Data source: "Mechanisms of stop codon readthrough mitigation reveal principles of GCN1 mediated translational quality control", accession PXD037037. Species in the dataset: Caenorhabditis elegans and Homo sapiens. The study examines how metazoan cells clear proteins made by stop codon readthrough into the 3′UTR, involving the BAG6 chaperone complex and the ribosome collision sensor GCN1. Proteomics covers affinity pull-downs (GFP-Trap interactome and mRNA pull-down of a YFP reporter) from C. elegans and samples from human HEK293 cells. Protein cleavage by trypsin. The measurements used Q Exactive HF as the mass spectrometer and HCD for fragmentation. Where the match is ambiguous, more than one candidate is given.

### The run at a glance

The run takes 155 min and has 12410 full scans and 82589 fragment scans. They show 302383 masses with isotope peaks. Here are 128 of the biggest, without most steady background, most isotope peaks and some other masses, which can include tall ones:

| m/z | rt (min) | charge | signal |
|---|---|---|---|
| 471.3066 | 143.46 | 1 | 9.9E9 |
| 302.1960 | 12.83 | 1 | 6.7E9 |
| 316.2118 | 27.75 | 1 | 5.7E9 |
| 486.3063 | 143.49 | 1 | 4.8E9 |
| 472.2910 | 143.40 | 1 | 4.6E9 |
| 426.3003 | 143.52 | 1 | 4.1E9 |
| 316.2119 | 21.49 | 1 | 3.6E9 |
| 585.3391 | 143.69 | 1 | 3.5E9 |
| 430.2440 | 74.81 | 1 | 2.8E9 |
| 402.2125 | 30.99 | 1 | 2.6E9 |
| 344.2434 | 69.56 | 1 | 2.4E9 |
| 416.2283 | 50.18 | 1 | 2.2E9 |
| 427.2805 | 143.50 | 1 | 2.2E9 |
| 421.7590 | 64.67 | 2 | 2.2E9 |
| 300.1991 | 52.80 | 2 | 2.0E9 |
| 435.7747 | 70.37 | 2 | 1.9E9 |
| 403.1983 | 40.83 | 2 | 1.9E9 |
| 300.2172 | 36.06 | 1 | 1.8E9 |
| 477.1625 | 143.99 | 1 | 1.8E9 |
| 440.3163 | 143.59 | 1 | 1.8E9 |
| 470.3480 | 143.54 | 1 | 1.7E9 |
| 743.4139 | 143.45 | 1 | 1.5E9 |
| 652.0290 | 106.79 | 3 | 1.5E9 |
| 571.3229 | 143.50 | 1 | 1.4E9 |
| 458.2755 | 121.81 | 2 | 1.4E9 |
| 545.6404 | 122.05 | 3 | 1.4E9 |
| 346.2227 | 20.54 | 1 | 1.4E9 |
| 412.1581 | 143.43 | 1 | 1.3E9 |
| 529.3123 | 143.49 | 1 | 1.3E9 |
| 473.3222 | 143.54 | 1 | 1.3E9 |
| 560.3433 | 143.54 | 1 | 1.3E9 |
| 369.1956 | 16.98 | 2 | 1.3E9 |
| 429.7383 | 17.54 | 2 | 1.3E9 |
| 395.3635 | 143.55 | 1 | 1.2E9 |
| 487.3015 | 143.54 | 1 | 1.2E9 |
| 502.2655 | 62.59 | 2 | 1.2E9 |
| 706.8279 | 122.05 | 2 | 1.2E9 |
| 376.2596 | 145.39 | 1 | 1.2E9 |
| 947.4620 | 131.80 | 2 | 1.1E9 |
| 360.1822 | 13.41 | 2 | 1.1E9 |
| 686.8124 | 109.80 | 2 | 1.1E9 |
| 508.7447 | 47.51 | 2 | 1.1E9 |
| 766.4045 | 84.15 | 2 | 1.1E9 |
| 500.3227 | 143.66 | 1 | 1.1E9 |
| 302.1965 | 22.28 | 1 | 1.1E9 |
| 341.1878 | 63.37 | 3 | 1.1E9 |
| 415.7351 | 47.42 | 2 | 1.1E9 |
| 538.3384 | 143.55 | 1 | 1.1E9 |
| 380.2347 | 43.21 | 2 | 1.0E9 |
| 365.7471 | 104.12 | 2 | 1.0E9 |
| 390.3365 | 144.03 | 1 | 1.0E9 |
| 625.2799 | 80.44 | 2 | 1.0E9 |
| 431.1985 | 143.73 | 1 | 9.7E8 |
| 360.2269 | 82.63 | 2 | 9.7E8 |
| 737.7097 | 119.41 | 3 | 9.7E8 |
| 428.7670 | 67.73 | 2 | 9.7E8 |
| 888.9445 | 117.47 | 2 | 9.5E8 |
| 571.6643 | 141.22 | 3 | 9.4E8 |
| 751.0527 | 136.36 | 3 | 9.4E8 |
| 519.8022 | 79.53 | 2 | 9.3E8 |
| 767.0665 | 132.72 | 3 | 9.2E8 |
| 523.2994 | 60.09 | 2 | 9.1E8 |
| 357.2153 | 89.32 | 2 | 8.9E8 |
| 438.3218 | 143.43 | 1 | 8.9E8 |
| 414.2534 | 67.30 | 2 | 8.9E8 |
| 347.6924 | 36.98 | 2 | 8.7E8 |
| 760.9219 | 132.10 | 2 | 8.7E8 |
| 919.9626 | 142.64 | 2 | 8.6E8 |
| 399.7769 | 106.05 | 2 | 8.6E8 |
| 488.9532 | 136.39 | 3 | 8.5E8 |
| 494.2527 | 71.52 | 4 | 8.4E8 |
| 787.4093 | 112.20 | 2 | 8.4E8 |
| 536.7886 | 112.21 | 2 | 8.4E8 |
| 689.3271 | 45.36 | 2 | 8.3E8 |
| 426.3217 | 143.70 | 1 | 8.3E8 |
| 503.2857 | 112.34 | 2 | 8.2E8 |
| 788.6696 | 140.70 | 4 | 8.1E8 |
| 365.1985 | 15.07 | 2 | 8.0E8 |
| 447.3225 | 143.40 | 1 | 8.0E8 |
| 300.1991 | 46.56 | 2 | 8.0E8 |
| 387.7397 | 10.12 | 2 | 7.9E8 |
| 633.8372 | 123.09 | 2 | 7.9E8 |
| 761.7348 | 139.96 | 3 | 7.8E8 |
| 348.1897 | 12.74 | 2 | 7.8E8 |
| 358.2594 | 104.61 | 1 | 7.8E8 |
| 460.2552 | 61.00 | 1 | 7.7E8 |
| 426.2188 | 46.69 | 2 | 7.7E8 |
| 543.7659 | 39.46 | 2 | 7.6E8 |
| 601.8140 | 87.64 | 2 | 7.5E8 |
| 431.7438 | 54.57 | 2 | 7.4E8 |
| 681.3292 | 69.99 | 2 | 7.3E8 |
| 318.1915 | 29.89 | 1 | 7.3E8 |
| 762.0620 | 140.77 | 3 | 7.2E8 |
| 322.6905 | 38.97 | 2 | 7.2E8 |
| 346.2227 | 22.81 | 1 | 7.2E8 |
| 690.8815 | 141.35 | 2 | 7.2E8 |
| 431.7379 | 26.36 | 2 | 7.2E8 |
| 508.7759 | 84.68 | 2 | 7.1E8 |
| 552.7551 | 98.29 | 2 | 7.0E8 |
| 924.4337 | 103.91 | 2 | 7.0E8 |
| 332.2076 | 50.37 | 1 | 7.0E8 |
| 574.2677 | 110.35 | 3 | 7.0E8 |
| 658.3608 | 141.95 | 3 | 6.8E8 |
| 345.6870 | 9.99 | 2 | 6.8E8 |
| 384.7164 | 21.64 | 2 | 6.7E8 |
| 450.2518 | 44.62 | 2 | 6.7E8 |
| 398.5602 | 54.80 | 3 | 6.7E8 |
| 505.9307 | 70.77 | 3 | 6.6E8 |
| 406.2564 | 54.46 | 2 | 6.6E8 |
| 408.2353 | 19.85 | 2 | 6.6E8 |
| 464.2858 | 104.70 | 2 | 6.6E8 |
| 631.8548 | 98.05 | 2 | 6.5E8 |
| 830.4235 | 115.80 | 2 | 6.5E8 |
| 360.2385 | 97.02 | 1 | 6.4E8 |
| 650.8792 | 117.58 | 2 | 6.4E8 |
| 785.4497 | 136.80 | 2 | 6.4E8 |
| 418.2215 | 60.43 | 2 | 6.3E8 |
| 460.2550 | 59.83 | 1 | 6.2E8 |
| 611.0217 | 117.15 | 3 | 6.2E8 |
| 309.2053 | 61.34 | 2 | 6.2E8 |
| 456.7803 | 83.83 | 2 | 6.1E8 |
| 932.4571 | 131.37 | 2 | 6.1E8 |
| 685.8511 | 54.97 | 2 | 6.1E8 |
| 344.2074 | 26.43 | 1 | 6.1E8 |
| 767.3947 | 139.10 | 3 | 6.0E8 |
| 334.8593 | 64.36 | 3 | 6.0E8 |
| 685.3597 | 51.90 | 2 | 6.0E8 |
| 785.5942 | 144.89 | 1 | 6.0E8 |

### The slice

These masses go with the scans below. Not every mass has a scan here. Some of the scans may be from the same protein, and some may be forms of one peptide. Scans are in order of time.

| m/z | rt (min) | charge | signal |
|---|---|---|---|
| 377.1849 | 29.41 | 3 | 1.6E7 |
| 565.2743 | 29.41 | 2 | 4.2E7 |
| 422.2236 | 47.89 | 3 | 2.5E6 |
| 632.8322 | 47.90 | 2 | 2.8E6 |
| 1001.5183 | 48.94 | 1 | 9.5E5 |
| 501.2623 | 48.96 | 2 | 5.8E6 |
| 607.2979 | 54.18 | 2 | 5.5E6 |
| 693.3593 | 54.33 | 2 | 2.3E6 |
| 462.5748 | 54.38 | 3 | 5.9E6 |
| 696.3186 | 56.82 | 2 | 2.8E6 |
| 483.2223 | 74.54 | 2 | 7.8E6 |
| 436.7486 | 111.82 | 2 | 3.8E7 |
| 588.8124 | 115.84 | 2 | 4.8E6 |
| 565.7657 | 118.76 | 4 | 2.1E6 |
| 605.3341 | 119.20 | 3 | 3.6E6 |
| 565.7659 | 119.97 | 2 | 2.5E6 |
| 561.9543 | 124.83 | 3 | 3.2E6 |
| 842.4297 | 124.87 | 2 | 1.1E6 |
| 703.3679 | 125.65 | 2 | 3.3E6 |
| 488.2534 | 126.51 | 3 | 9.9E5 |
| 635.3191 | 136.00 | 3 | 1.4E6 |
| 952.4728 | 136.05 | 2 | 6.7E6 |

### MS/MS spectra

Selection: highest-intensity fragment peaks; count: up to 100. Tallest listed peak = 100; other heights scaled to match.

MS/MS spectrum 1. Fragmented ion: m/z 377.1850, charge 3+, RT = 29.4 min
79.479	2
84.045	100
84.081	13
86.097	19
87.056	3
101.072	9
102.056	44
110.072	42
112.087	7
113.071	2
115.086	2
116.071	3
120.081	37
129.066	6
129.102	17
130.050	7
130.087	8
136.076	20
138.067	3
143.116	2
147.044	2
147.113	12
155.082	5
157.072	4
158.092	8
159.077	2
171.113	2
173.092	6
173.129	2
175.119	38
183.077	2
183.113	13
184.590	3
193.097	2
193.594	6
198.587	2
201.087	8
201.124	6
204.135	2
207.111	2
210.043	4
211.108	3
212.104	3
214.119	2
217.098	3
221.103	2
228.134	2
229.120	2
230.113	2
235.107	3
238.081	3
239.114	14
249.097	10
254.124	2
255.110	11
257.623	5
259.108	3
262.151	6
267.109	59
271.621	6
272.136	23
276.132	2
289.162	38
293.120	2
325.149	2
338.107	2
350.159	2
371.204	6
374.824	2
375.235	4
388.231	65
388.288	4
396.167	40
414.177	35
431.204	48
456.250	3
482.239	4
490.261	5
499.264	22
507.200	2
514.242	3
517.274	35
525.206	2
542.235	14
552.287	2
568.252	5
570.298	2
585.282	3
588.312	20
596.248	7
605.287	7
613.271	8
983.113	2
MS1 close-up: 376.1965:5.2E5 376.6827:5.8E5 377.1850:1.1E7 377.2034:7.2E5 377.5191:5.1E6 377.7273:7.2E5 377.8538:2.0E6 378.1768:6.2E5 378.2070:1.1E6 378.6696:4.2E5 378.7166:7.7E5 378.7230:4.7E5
Candidate: HEFQAEVNR - 99%
Labelled peaks:
175.12,y1
289.16,y2
388.23,y3
517.27,y4
588.31,y5
267.11,b2
414.18,b3
542.24,b4
271.62,b4^2
613.27,b5
158.09,y1-NH3
272.14,y2-NH3
371.20,y3-NH3
499.26,y4-H2O
570.30,y5-H2O
249.10,b2-H2O
396.17,b3-H2O
198.59,b3-H2O^2
525.21,b4-NH3
596.25,b5-NH3
239.11,a2
514.24,a4
585.28,a5
173.09,internal-AE-CO
183.08,internal-AE-H2O
201.09,internal-AE
201.12,internal-EV-CO
211.11,internal-EV-H2O
214.12,internal-VN
229.12,internal-EV
84.05,imm E-H2O
87.06,imm N
101.07,imm Q
102.06,imm E
110.07,imm H
112.09,imm R-NH3
120.08,imm F

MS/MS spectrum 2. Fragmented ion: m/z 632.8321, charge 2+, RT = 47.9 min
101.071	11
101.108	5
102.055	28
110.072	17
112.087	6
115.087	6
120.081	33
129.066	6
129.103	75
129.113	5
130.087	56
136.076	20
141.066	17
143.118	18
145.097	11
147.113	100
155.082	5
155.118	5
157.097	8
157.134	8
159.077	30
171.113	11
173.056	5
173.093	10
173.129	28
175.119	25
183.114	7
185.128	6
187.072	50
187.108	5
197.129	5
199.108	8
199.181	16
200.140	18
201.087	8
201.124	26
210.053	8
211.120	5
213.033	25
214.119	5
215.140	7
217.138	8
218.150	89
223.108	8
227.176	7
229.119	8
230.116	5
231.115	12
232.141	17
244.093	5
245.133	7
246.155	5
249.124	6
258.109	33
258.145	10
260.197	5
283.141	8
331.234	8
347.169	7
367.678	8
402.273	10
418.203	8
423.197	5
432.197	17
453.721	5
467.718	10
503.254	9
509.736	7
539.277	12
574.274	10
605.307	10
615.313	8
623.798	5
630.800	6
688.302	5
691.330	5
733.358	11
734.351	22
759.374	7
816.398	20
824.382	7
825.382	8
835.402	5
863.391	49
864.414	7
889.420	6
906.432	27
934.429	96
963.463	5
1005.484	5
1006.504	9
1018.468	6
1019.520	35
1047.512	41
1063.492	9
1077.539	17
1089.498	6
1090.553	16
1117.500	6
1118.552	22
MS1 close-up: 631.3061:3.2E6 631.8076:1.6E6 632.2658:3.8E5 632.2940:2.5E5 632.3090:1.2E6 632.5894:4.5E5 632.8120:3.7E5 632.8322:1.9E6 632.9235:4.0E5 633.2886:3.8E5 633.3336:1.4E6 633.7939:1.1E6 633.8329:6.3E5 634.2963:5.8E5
Candidate: ARDVYEEAIAK - 99%
Labelled peaks:
147.11,y1
218.15,y2
331.23,y3
402.27,y4
605.31,b5
734.35,b6
367.68,b6^2
863.39,b7
432.20,b7^2
934.43,b8
467.72,b8^2
1047.51,b9
1118.55,b10
129.10,y1-H2O
130.09,y1-NH3
200.14,y2-H2O
201.12,y2-NH3
211.12,b2-NH3
423.20,b7-H2O^2
835.40,a7
906.43,a8
1019.52,a9
1090.55,a10
101.11,imm K
102.06,imm E
112.09,imm R-NH3
129.11,imm R
136.08,imm Y
Likely co-fragmented peptide: VGGSFGGQAGVDGR (2+), giving b2 157.10, y1 175.12, b3 214.12, y2 232.14, y3 347.17, y8 759.37, y9 816.40, y10 963.46, b13 1089.50

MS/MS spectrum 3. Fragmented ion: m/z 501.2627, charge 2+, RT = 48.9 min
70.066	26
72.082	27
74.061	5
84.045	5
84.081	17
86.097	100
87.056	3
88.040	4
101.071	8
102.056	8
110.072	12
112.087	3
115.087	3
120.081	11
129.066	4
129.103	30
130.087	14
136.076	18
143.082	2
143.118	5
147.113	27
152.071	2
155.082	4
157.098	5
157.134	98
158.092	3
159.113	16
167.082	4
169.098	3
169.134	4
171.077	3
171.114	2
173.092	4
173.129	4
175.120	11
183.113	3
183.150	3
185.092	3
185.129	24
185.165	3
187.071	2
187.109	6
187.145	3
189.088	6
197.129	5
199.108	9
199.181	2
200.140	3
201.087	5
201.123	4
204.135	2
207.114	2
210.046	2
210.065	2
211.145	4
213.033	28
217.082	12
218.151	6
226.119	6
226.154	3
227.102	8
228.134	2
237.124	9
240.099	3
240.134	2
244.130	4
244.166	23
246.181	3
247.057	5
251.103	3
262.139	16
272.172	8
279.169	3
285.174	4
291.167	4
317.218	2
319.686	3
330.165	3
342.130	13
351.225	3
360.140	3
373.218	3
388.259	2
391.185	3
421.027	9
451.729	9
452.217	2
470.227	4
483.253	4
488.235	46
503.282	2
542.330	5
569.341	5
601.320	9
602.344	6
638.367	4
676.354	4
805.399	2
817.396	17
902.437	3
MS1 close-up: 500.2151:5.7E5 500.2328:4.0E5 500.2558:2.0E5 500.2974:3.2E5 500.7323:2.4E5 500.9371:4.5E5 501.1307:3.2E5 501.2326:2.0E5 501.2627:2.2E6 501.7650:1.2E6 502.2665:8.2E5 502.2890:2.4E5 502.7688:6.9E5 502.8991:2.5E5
Candidate: AISELPEDK - 99%
Labelled peaks:
147.11,y1
262.14,y2
391.19,y3
488.24,y4
601.32,y5
817.40,y7
185.13,b2
129.10,y1-H2O
130.09,y1-NH3
244.13,y2-H2O
470.23,y4-H2O
157.13,a2
244.17,a3
173.13,internal-IS-CO
183.11,internal-IS-H2O
183.15,internal-LP-CO
189.09,internal-SE-CO
199.11,internal-PE-CO
201.12,internal-IS
211.15,internal-LP
217.08,internal-SE
227.10,internal-PE
330.17,internal-ISE
342.13,internal-PED
70.07,imm P
84.05,imm E-H2O
84.08,imm K-NH3
86.10,imm L/I
88.04,imm D
102.06,imm E

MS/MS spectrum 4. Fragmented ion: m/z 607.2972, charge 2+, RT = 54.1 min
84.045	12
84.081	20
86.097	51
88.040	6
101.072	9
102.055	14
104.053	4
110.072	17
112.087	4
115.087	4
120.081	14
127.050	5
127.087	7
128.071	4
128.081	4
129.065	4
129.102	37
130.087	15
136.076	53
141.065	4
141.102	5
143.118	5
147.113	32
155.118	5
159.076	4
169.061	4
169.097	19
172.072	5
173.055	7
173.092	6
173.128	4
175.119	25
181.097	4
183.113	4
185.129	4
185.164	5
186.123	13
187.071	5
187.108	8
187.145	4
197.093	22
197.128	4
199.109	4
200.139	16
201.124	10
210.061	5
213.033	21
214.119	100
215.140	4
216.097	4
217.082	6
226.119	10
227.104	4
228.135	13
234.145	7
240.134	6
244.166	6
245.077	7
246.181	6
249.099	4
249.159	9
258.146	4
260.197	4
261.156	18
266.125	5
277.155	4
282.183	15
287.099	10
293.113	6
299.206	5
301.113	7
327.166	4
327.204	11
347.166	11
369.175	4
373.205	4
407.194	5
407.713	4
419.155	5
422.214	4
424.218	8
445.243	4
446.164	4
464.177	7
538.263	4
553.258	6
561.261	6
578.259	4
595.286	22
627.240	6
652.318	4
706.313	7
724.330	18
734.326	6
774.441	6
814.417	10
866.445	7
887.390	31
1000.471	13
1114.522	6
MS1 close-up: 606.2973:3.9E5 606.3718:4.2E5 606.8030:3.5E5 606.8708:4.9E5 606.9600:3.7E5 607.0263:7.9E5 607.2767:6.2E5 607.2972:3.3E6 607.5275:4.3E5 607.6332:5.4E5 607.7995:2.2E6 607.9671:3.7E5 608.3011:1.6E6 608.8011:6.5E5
Candidate: VNIYEGNYNK - 99%
Labelled peaks:
147.11,y1
261.16,y2
424.22,y3
538.26,y4
595.29,y5
724.33,y6
887.39,y7
1000.47,y8
1114.52,y9
214.12,b2
327.20,b3
129.10,y1-H2O
130.09,y1-NH3
407.19,y3-NH3
578.26,y5-NH3
706.31,y6-H2O
197.09,b2-NH3
186.12,a2
299.21,a3
159.08,internal-EG-CO
169.06,internal-EG-H2O
172.07,internal-GN
187.07,internal-EG
200.14,internal-NI-CO
228.14,internal-NI
249.16,internal-IY-CO
277.16,internal-IY
293.11,internal-YE
301.11,internal-EGN
464.18,internal-YEGN
84.05,imm E-H2O
84.08,imm K-NH3
86.10,imm L/I
102.06,imm E
136.08,imm Y

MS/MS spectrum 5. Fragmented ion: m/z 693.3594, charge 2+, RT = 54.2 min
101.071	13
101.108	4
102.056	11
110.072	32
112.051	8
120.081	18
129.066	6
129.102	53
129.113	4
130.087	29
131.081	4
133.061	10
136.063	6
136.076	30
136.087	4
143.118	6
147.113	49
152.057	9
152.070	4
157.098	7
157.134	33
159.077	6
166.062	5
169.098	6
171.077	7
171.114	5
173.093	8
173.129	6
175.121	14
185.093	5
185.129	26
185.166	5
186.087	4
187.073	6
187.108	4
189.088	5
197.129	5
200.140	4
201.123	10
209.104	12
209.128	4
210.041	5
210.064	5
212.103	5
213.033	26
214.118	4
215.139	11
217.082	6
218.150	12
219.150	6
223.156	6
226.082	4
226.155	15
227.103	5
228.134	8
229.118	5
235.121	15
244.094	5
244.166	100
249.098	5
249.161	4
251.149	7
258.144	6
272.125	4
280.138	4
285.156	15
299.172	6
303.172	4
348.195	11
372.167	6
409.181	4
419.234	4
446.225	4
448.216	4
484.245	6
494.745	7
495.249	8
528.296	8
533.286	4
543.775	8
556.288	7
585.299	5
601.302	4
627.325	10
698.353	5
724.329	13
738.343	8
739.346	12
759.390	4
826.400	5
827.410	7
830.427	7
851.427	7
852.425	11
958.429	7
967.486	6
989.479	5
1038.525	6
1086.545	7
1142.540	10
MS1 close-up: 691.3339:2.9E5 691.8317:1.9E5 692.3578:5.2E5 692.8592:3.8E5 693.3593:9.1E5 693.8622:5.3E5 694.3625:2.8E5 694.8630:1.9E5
Candidate: AIYAHAAEISDPK - 99%
Labelled peaks:
147.11,y1
244.17,y2
446.23,y4
759.39,y7
830.43,y8
967.49,y9
484.25,y9^2
1038.53,y10
601.30,y11^2
185.13,b2
348.20,b3
419.23,b4
556.29,b5
627.33,b6
698.35,b7
827.41,b8
1142.54,b11
129.10,y1-H2O
130.09,y1-NH3
226.16,y2-H2O
157.13,a2
528.30,a5
272.13,internal-AAE
280.14,internal-AHA
372.17,internal-YAH
409.18,internal-HAAE
101.11,imm K
102.06,imm E
110.07,imm H
136.08,imm Y

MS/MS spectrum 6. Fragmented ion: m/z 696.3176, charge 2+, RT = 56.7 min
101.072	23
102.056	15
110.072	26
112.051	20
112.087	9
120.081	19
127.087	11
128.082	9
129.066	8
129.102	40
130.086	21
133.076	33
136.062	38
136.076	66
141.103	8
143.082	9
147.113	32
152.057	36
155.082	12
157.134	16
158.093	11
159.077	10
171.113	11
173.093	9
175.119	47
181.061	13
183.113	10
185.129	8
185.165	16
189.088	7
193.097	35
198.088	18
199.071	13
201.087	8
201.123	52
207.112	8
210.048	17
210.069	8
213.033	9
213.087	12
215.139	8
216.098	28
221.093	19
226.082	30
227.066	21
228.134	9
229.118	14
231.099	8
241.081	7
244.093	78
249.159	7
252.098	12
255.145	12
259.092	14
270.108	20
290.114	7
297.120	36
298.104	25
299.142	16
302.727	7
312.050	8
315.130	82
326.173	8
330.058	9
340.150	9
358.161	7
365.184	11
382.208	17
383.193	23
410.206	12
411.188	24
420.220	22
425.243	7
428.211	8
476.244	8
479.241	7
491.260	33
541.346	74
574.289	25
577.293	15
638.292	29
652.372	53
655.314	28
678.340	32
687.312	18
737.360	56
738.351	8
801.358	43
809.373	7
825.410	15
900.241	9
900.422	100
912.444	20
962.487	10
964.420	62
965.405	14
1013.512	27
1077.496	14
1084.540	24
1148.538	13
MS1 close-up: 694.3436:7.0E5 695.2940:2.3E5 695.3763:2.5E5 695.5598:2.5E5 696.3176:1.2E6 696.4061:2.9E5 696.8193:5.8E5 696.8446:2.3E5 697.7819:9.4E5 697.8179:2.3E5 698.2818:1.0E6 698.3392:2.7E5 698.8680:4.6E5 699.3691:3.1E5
Candidate: QDAIYYM(+15.99)AGTSR - 99%
Labelled peaks:
175.12,y1
420.22,y4
491.26,y5
638.29,y6
801.36,y7
964.42,y8
1077.50,y9
1148.54,y10
244.09,b2
315.13,b3
428.21,b4
158.09,y1-NH3
737.36,y7-CH4SO
900.42,y8-CH4SO
1013.51,y9-CH4SO
1084.54,y10-CH4SO
226.08,b2-H2O
227.07,b2-NH3
297.12,b3-H2O
298.10,b3-NH3
410.21,b4-H2O
411.19,b4-NH3
101.07,a1
216.10,a2
687.31,precursor-H2O^2
112.09,imm R-NH3
136.08,imm Y

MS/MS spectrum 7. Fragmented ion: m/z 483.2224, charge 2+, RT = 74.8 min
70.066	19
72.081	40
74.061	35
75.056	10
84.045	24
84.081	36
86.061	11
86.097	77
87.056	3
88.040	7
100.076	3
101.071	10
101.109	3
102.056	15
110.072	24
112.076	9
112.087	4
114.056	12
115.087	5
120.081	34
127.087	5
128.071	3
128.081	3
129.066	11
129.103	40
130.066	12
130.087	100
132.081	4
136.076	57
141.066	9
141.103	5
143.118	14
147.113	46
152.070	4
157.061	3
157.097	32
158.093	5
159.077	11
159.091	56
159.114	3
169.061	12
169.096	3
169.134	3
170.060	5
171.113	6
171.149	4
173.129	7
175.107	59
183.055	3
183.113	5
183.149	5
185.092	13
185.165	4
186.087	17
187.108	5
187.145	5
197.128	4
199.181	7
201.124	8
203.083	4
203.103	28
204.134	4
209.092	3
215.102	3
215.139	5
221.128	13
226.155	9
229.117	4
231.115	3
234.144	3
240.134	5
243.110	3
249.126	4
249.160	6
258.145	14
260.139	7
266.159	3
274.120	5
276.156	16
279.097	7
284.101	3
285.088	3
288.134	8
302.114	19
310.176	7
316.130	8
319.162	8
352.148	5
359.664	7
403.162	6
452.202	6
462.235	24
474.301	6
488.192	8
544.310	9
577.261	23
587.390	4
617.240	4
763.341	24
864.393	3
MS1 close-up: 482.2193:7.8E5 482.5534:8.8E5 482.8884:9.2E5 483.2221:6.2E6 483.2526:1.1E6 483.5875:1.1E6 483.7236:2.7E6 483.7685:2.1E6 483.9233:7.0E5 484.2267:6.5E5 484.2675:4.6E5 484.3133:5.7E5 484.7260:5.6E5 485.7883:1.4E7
Candidate: TTWDWEK - 99%
Labelled peaks:
147.11,y1
276.16,y2
462.24,y3
577.26,y4
763.34,y5
864.39,y6
203.10,b2
129.10,y1-H2O
130.09,y1-NH3
258.15,y2-H2O
185.09,b2-H2O
74.06,a1
175.11,a2
403.16,internal-TWD
488.19,internal-WDW
617.24,internal-WDWE
84.05,imm E-H2O
84.08,imm K-NH3
88.04,imm D
101.11,imm K
102.06,imm E
159.09,imm W

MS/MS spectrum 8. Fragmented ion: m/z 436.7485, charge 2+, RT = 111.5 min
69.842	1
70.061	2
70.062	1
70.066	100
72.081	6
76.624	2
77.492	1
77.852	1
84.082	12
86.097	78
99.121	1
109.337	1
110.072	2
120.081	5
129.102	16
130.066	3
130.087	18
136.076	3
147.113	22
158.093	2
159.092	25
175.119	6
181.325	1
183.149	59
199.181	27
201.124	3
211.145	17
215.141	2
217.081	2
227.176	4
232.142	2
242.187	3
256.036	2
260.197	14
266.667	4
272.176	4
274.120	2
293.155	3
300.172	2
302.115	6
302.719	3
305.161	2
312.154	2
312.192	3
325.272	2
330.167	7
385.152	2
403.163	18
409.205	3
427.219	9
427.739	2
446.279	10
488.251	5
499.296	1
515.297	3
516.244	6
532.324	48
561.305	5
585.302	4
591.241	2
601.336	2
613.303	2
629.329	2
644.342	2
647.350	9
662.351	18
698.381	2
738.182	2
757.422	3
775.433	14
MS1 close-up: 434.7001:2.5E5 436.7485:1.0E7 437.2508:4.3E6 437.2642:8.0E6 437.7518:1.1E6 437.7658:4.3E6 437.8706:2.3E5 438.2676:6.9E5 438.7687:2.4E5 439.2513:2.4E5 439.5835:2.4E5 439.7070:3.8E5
Candidate: PLTDWLK - 99%
Labelled peaks:
147.11,y1
260.20,y2
446.28,y3
561.31,y4
662.35,y5
775.43,y6
211.15,b2
312.19,b3
427.22,b4
613.30,b5
129.10,y1-H2O
130.09,y1-NH3
242.19,y2-H2O
644.34,y5-H2O
757.42,y6-H2O
409.21,b4-H2O
183.15,a2
585.30,a5
427.74,precursor-H2O^2
215.14,internal-LT
217.08,internal-TD
272.18,internal-WL-CO
274.12,internal-DW-CO
300.17,internal-WL
302.12,internal-DW
312.15,internal-LTD-H2O
330.17,internal-LTD
385.15,internal-TDW-H2O
403.16,internal-TDW
516.24,internal-LTDW
70.07,imm P
84.08,imm K-NH3
86.10,imm L/I
159.09,imm W

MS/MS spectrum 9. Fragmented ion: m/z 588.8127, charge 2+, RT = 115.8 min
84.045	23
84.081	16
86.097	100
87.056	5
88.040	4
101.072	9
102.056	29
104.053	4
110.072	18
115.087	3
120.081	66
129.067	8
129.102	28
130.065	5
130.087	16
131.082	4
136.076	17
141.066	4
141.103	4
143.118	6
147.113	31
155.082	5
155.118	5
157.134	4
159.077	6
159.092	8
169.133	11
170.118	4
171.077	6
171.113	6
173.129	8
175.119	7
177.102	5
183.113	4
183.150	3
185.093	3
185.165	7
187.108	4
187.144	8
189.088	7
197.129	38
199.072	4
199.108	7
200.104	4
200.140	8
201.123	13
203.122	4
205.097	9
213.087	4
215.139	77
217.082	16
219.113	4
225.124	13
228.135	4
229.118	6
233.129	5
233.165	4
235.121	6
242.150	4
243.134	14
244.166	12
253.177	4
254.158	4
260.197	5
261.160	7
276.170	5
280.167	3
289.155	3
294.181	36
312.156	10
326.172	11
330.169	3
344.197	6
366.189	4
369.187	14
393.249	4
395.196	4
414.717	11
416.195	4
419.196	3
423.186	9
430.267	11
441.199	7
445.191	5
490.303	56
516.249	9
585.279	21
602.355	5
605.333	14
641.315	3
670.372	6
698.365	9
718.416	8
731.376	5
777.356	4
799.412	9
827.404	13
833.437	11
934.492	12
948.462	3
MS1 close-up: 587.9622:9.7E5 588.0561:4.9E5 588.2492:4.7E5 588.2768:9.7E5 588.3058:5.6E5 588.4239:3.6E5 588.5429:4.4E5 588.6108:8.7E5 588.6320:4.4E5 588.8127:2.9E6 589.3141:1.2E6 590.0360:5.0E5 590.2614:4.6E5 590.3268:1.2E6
Candidate: ELTDIDPVFK - 99%
Labelled peaks:
147.11,y1
294.18,y2
393.25,y3
490.30,y4
605.33,y5
718.42,y6
833.44,y7
934.49,y8
243.13,b2
129.10,y1-H2O
130.09,y1-NH3
276.17,y2-H2O
225.12,b2-H2O
326.17,b3-H2O
441.20,b4-H2O
102.06,a1
215.14,a2
169.13,internal-PV-CO
185.09,internal-DP-CO
189.09,internal-TD-CO
197.13,internal-PV
199.07,internal-TD-H2O
201.12,internal-DI-CO
213.09,internal-DP
217.08,internal-TD
229.12,internal-DI
312.16,internal-DPV
330.17,internal-LTD
344.20,internal-PVF
445.19,internal-TDID
84.05,imm E-H2O
84.08,imm K-NH3
86.10,imm L/I
88.04,imm D
120.08,imm F

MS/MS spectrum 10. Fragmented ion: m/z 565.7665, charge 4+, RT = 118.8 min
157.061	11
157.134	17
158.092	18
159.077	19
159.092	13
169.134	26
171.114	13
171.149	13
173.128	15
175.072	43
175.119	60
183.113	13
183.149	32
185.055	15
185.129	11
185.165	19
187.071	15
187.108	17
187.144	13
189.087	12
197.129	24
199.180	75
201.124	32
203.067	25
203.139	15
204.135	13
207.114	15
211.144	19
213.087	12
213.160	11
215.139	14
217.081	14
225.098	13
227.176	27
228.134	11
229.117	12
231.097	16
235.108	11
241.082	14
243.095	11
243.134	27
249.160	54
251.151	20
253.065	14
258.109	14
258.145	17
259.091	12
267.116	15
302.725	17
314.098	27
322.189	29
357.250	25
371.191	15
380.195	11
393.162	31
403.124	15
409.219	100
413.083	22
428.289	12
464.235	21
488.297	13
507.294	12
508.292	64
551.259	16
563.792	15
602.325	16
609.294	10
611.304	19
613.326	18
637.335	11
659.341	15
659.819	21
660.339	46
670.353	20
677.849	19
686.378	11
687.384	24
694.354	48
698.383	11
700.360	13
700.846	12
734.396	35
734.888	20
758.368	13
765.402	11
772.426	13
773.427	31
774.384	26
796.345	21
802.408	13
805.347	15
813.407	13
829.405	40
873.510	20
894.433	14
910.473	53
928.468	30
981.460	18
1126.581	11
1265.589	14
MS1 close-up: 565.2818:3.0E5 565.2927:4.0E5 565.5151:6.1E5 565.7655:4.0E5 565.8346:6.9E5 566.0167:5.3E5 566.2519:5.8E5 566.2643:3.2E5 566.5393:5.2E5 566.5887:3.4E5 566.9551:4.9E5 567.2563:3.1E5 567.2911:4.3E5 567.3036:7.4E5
Candidate: DSEEPLSHVHFSAEGEVSFR picked at isotope +1 - 99%
Labelled peaks:
175.12,y1
322.19,y2
409.22,y3
508.29,y4
637.34,y5
694.35,y6
894.43,y8
981.46,y9
1265.59,y11
203.07,b2
158.09,y1-NH3
185.06,b2-H2O
314.10,b3-H2O
175.07,a2
258.11,internal-AEG

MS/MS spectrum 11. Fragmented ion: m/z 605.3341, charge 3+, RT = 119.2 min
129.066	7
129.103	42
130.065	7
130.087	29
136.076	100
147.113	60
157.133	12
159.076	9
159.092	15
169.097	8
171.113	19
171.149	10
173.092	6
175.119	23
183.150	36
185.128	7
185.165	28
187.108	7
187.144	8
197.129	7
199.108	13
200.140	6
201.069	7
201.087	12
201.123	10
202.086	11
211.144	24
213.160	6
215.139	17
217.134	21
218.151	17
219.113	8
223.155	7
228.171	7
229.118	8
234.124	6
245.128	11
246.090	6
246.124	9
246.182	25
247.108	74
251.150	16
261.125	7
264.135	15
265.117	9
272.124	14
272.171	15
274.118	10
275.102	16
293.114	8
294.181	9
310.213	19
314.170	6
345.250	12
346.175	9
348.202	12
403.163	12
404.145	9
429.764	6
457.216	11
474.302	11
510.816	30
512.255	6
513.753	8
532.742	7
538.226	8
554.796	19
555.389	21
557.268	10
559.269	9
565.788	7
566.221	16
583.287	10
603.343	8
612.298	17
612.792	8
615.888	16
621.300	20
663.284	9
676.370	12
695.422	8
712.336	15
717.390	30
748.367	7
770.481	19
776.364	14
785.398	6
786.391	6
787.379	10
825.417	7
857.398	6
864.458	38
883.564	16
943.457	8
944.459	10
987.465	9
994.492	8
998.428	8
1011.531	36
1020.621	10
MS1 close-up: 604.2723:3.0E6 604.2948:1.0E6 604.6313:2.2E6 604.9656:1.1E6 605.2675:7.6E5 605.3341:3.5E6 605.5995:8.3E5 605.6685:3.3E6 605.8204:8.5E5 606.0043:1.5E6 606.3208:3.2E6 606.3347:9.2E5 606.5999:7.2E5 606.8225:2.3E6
Candidate: QYEYPIHLSQPIVVK - 99%
Labelled peaks:
147.11,y1
246.18,y2
345.25,y3
555.39,y5
770.48,y7
883.56,y8
1020.62,y9
510.82,y9^2
615.89,y11^2
129.10,y1-H2O
130.09,y1-NH3
228.17,y2-H2O
274.12,b2-H2O
275.10,b2-NH3
403.16,b3-H2O
404.15,b3-NH3
566.22,b4-H2O
663.28,b5-H2O
776.36,b6-H2O
457.22,b7-H2O^2
513.75,b8-H2O^2
557.27,b9-H2O^2
621.30,b10-H2O^2
264.14,a2
310.21,internal-PIV
348.20,internal-PIH
136.08,imm Y
Likely co-fragmented peptide: KTEAELDAELEAYMAK (3+), giving y2 218.15, y4 512.26, y6 712.34, y7 825.42, b9 987.47

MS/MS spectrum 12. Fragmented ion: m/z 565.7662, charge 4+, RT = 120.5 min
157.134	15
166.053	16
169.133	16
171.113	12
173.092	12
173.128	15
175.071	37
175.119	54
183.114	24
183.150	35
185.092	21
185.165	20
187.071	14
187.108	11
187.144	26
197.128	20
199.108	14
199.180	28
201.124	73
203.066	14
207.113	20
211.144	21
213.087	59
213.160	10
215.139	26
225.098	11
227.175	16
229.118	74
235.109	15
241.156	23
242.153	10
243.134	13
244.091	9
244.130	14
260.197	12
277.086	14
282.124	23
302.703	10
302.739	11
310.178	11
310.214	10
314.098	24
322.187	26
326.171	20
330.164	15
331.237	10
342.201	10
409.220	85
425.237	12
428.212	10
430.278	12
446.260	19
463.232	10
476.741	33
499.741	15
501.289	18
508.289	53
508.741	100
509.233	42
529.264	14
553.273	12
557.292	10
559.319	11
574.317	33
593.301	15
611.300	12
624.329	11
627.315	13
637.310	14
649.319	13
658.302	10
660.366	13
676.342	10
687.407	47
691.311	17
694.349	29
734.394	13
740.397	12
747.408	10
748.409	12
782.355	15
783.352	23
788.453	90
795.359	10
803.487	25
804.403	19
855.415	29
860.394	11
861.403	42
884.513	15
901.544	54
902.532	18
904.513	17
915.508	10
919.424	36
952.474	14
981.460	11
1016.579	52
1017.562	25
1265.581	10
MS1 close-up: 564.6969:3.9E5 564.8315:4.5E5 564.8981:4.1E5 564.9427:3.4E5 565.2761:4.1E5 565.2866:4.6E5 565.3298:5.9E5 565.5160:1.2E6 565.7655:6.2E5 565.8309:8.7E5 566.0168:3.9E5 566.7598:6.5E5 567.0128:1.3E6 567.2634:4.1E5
Candidate: DSEEPLSHVHFSAEGEVSFR picked at isotope +1 - 90%
Labelled peaks:
175.12,y1
322.19,y2
409.22,y3
508.29,y4
694.35,y6
981.46,y9
1265.58,y11
203.07,b2
783.35,b14^2
676.34,y6-H2O
314.10,b3-H2O
175.07,a2

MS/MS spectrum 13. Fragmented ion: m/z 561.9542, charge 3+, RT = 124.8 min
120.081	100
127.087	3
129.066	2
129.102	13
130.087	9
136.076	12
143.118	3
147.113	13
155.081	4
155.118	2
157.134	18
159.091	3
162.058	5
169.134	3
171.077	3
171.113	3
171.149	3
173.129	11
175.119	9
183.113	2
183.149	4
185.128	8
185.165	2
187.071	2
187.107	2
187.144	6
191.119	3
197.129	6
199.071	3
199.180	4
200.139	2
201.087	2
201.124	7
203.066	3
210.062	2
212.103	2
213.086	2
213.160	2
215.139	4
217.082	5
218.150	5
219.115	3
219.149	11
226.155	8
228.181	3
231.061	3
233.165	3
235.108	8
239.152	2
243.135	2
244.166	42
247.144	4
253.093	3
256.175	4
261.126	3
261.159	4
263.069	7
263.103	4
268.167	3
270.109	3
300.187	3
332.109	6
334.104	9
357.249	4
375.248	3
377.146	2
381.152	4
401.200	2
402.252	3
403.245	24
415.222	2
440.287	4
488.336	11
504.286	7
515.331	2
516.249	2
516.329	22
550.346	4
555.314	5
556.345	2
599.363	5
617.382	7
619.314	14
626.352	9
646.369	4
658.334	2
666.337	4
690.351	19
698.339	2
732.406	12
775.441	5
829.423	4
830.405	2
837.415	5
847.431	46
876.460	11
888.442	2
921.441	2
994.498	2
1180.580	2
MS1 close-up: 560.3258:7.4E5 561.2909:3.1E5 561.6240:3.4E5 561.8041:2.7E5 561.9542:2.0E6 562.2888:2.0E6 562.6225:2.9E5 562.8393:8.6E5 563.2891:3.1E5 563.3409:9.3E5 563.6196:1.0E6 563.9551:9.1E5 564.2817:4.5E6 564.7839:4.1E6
Candidate: RVFITDDFADM(+15.99)LPK - 99%
Labelled peaks:
147.11,y1
244.17,y2
357.25,y3
504.29,y4
619.31,y5
690.35,y6
837.42,y7
256.18,b2
403.25,b3
516.33,b4
617.38,b5
732.41,b6
847.43,b7
994.50,b8
129.10,y1-H2O
130.09,y1-NH3
226.16,y2-H2O
440.29,y4-CH4SO
555.31,y5-CH4SO
626.35,y6-CH4SO
888.44,y8-CH4SO
239.15,b2-NH3
120.08,b2-NH3^2
599.36,b5-H2O
300.19,b5-H2O^2
829.42,b7-H2O
830.41,b7-NH3
228.18,a2
375.25,a3
488.34,a4
187.07,internal-AD
187.14,internal-IT-CO
191.12,internal-FA-CO
197.13,internal-IT-H2O
199.07,internal-TD-H2O
203.07,internal-DD-CO
215.14,internal-IT
217.08,internal-TD
219.12,internal-FA
219.15,internal-VF-CO
231.06,internal-DD
233.17,internal-FI-CO
235.11,internal-DF-CO
247.14,internal-VF
261.13,internal-M(+15.99)L
261.16,internal-FI
263.07,internal-DM(+15.99)
263.10,internal-DF
332.11,internal-TDD
334.10,internal-ADM(+15.99)

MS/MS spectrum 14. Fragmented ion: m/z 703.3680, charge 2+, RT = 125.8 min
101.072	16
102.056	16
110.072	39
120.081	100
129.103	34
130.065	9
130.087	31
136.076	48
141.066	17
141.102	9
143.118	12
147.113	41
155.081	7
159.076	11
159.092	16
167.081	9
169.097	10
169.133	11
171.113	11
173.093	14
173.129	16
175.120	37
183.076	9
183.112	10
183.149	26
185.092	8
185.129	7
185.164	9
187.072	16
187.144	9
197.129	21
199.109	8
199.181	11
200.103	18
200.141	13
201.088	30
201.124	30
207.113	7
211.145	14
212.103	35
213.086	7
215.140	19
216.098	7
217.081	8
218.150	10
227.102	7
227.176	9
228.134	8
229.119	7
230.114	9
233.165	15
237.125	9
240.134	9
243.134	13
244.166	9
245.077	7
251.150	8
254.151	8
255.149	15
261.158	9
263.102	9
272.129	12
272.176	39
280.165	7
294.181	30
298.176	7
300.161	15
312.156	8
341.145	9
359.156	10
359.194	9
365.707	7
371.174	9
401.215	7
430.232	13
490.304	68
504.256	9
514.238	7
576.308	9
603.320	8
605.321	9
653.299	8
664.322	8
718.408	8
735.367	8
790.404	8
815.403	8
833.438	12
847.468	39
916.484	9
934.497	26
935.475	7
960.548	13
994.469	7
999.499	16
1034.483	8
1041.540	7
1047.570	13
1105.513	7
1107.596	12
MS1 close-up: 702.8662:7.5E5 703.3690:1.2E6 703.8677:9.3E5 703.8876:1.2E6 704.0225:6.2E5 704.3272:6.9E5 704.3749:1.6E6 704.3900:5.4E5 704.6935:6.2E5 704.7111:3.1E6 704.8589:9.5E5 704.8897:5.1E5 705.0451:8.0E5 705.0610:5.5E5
Relative to scan 9, this peptide measures about 229.11 Da heavier. Recurring here: that scan's y1, y2, y4, y5, y6, y7 and y8.
Candidate: GTAELTDIDPVFK - 99%
Labelled peaks:
147.11,y1
294.18,y2
490.30,y4
605.32,y5
718.41,y6
833.44,y7
934.50,y8
1047.57,y9
159.08,b2
230.11,b3
359.16,b4
129.10,y1-H2O
130.09,y1-NH3
916.48,y8-H2O
141.07,b2-H2O
212.10,b3-H2O
341.15,b4-H2O
312.16,internal-DPV
102.06,imm E
120.08,imm F

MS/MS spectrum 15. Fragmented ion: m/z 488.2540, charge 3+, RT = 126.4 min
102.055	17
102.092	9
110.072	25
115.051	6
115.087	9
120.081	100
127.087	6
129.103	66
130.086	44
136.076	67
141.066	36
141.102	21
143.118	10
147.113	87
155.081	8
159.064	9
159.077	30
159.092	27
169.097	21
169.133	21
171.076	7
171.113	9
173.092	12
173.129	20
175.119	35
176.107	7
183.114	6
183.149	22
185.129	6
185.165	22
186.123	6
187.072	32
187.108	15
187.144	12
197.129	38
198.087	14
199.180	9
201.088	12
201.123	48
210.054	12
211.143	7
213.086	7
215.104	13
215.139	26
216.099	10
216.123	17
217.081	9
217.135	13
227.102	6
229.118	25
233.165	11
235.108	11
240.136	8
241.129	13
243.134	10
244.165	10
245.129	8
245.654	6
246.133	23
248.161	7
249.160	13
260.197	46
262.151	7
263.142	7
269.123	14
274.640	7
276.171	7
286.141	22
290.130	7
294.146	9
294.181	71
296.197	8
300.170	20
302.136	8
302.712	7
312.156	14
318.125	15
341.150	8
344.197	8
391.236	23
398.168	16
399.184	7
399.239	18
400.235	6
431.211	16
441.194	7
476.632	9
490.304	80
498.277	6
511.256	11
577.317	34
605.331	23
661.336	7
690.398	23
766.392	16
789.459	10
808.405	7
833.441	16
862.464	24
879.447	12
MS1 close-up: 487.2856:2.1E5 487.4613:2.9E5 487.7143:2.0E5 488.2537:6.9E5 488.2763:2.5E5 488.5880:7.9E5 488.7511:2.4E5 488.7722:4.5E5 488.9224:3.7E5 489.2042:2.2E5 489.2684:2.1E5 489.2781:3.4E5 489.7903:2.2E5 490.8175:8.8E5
Compared with scan 14, this peptide measures about 57.02 Da heavier. Shared peaks include scan 14's y1, y2, y4, y5 and y7. Shifted by that mass: scan 14's b2 to 216.10 (b3 here).
Candidate: GGTAELTDIDPVFK - 99%
Labelled peaks:
147.11,y1
294.18,y2
197.13,y3^2
490.30,y4
245.65,y4^2
605.33,y5
833.44,y7
115.05,b2
216.10,b3
129.10,y1-H2O
130.09,y1-NH3
276.17,y2-H2O
198.09,b3-H2O
269.12,b4-H2O
398.17,b5-H2O
511.26,b6-H2O
302.14,internal-TAE
312.16,internal-DPV
344.20,internal-PVF
102.06,imm E
120.08,imm F

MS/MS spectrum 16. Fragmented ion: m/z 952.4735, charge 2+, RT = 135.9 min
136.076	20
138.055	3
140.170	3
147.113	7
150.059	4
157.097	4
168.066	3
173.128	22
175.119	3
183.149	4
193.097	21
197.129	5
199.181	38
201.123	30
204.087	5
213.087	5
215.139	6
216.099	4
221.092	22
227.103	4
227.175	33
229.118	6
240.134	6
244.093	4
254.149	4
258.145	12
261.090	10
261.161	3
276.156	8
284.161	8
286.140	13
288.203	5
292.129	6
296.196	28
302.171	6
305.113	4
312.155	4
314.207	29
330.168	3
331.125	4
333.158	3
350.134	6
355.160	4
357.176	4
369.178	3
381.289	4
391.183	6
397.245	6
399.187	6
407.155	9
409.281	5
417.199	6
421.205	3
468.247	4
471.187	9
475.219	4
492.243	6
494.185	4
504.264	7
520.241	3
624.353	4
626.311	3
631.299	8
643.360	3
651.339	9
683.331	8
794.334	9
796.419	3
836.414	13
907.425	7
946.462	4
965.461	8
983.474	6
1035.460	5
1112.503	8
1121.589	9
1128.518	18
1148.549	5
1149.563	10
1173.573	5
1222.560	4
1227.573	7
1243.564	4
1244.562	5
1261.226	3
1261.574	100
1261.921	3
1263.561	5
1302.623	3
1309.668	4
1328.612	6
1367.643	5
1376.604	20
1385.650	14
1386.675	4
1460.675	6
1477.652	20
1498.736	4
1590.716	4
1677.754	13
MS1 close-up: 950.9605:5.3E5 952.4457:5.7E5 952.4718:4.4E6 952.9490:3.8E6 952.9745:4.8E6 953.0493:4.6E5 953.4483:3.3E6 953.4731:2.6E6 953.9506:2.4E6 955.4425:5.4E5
Candidate: LLSLTDPEQLRETEEM - 99%
Labelled peaks:
150.06,y1
794.33,y6
907.43,y7
1035.46,y8
1261.57,y10
631.30,y10^2
1376.60,y11
1477.65,y12
1590.72,y13
1677.75,y14
227.18,b2
314.21,b3
643.36,b6
261.09,y2-H2O
1243.56,y10-H2O
1244.56,y10-NH3
296.20,b3-H2O
409.28,b4-H2O
199.18,a2
284.16,internal-SLT-H2O
302.17,internal-SLT
312.16,internal-LTD-H2O
330.17,internal-LTD
355.16,internal-PEQ
417.20,internal-SLTD
468.25,internal-PEQL

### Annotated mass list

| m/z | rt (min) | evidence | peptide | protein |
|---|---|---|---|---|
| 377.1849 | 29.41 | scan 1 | HEFQAEVNR | enpl-1 |
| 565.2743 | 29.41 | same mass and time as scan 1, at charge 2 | HEFQAEVNR | enpl-1 |
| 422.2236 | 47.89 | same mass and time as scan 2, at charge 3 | ARDVYEEAIAK | syf-1 |
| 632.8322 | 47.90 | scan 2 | ARDVYEEAIAK | syf-1 |
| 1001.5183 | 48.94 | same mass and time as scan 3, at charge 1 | AISELPEDK | syf-1 |
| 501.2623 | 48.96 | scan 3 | AISELPEDK | syf-1 |
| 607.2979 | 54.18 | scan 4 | VNIYEGNYNK | syf-1 |
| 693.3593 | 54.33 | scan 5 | AIYAHAAEISDPK | syf-1 |
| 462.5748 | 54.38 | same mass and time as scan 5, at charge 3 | AIYAHAAEISDPK | syf-1 |
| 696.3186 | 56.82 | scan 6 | QDAIYYM(+15.99)AGTSR | enpl-1 |
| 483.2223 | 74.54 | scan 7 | TTWDWEK | enpl-1 |
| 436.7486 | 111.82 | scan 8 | PLTDWLK | enpl-1 |
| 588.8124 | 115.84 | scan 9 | ELTDIDPVFK | ttr-45 |
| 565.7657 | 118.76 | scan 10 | DSEEPLSHVHFSAEGEVSFR picked at isotope +1 | enpl-1 |
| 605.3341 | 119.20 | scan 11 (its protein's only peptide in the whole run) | QYEYPIHLSQPIVVK | MD-2-related lipid-recognition domain-containing protein (Q20312) (rests on one peptide) |
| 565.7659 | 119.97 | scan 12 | DSEEPLSHVHFSAEGEVSFR picked at isotope +1 | enpl-1 |
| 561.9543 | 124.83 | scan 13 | RVFITDDFADM(+15.99)LPK | enpl-1 |
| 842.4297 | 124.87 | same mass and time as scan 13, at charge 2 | RVFITDDFADM(+15.99)LPK | enpl-1 |
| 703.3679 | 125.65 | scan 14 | GTAELTDIDPVFK | ttr-45 |
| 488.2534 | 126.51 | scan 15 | GGTAELTDIDPVFK | ttr-45 |
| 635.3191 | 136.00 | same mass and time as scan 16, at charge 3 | LLSLTDPEQLRETEEM | enpl-1 |
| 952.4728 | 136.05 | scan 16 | LLSLTDPEQLRETEEM | enpl-1 |

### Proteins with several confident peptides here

- Scans 1, 6, 7, 8, 10, 12, 13 and 16: 7 peptides of Endoplasmin homolog (enpl-1, Q22235). These scans cover residues 64-72, 105-120, 308-314, 344-363, 393-406, 512-523 and 594-600 of its 760 residues.
- Scans 2, 3, 4 and 5: 4 peptides of Pre-mRNA-splicing factor SYF1 (syf-1, P91175). These scans cover residues 282-292, 370-379, 659-667 and 690-702 of its 855 residues.
- Scans 9, 14 and 15: 3 peptides of Transthyretin-like family protein (ttr-45, Q2EEM8). These scans cover residues 70-83 of its 140 residues.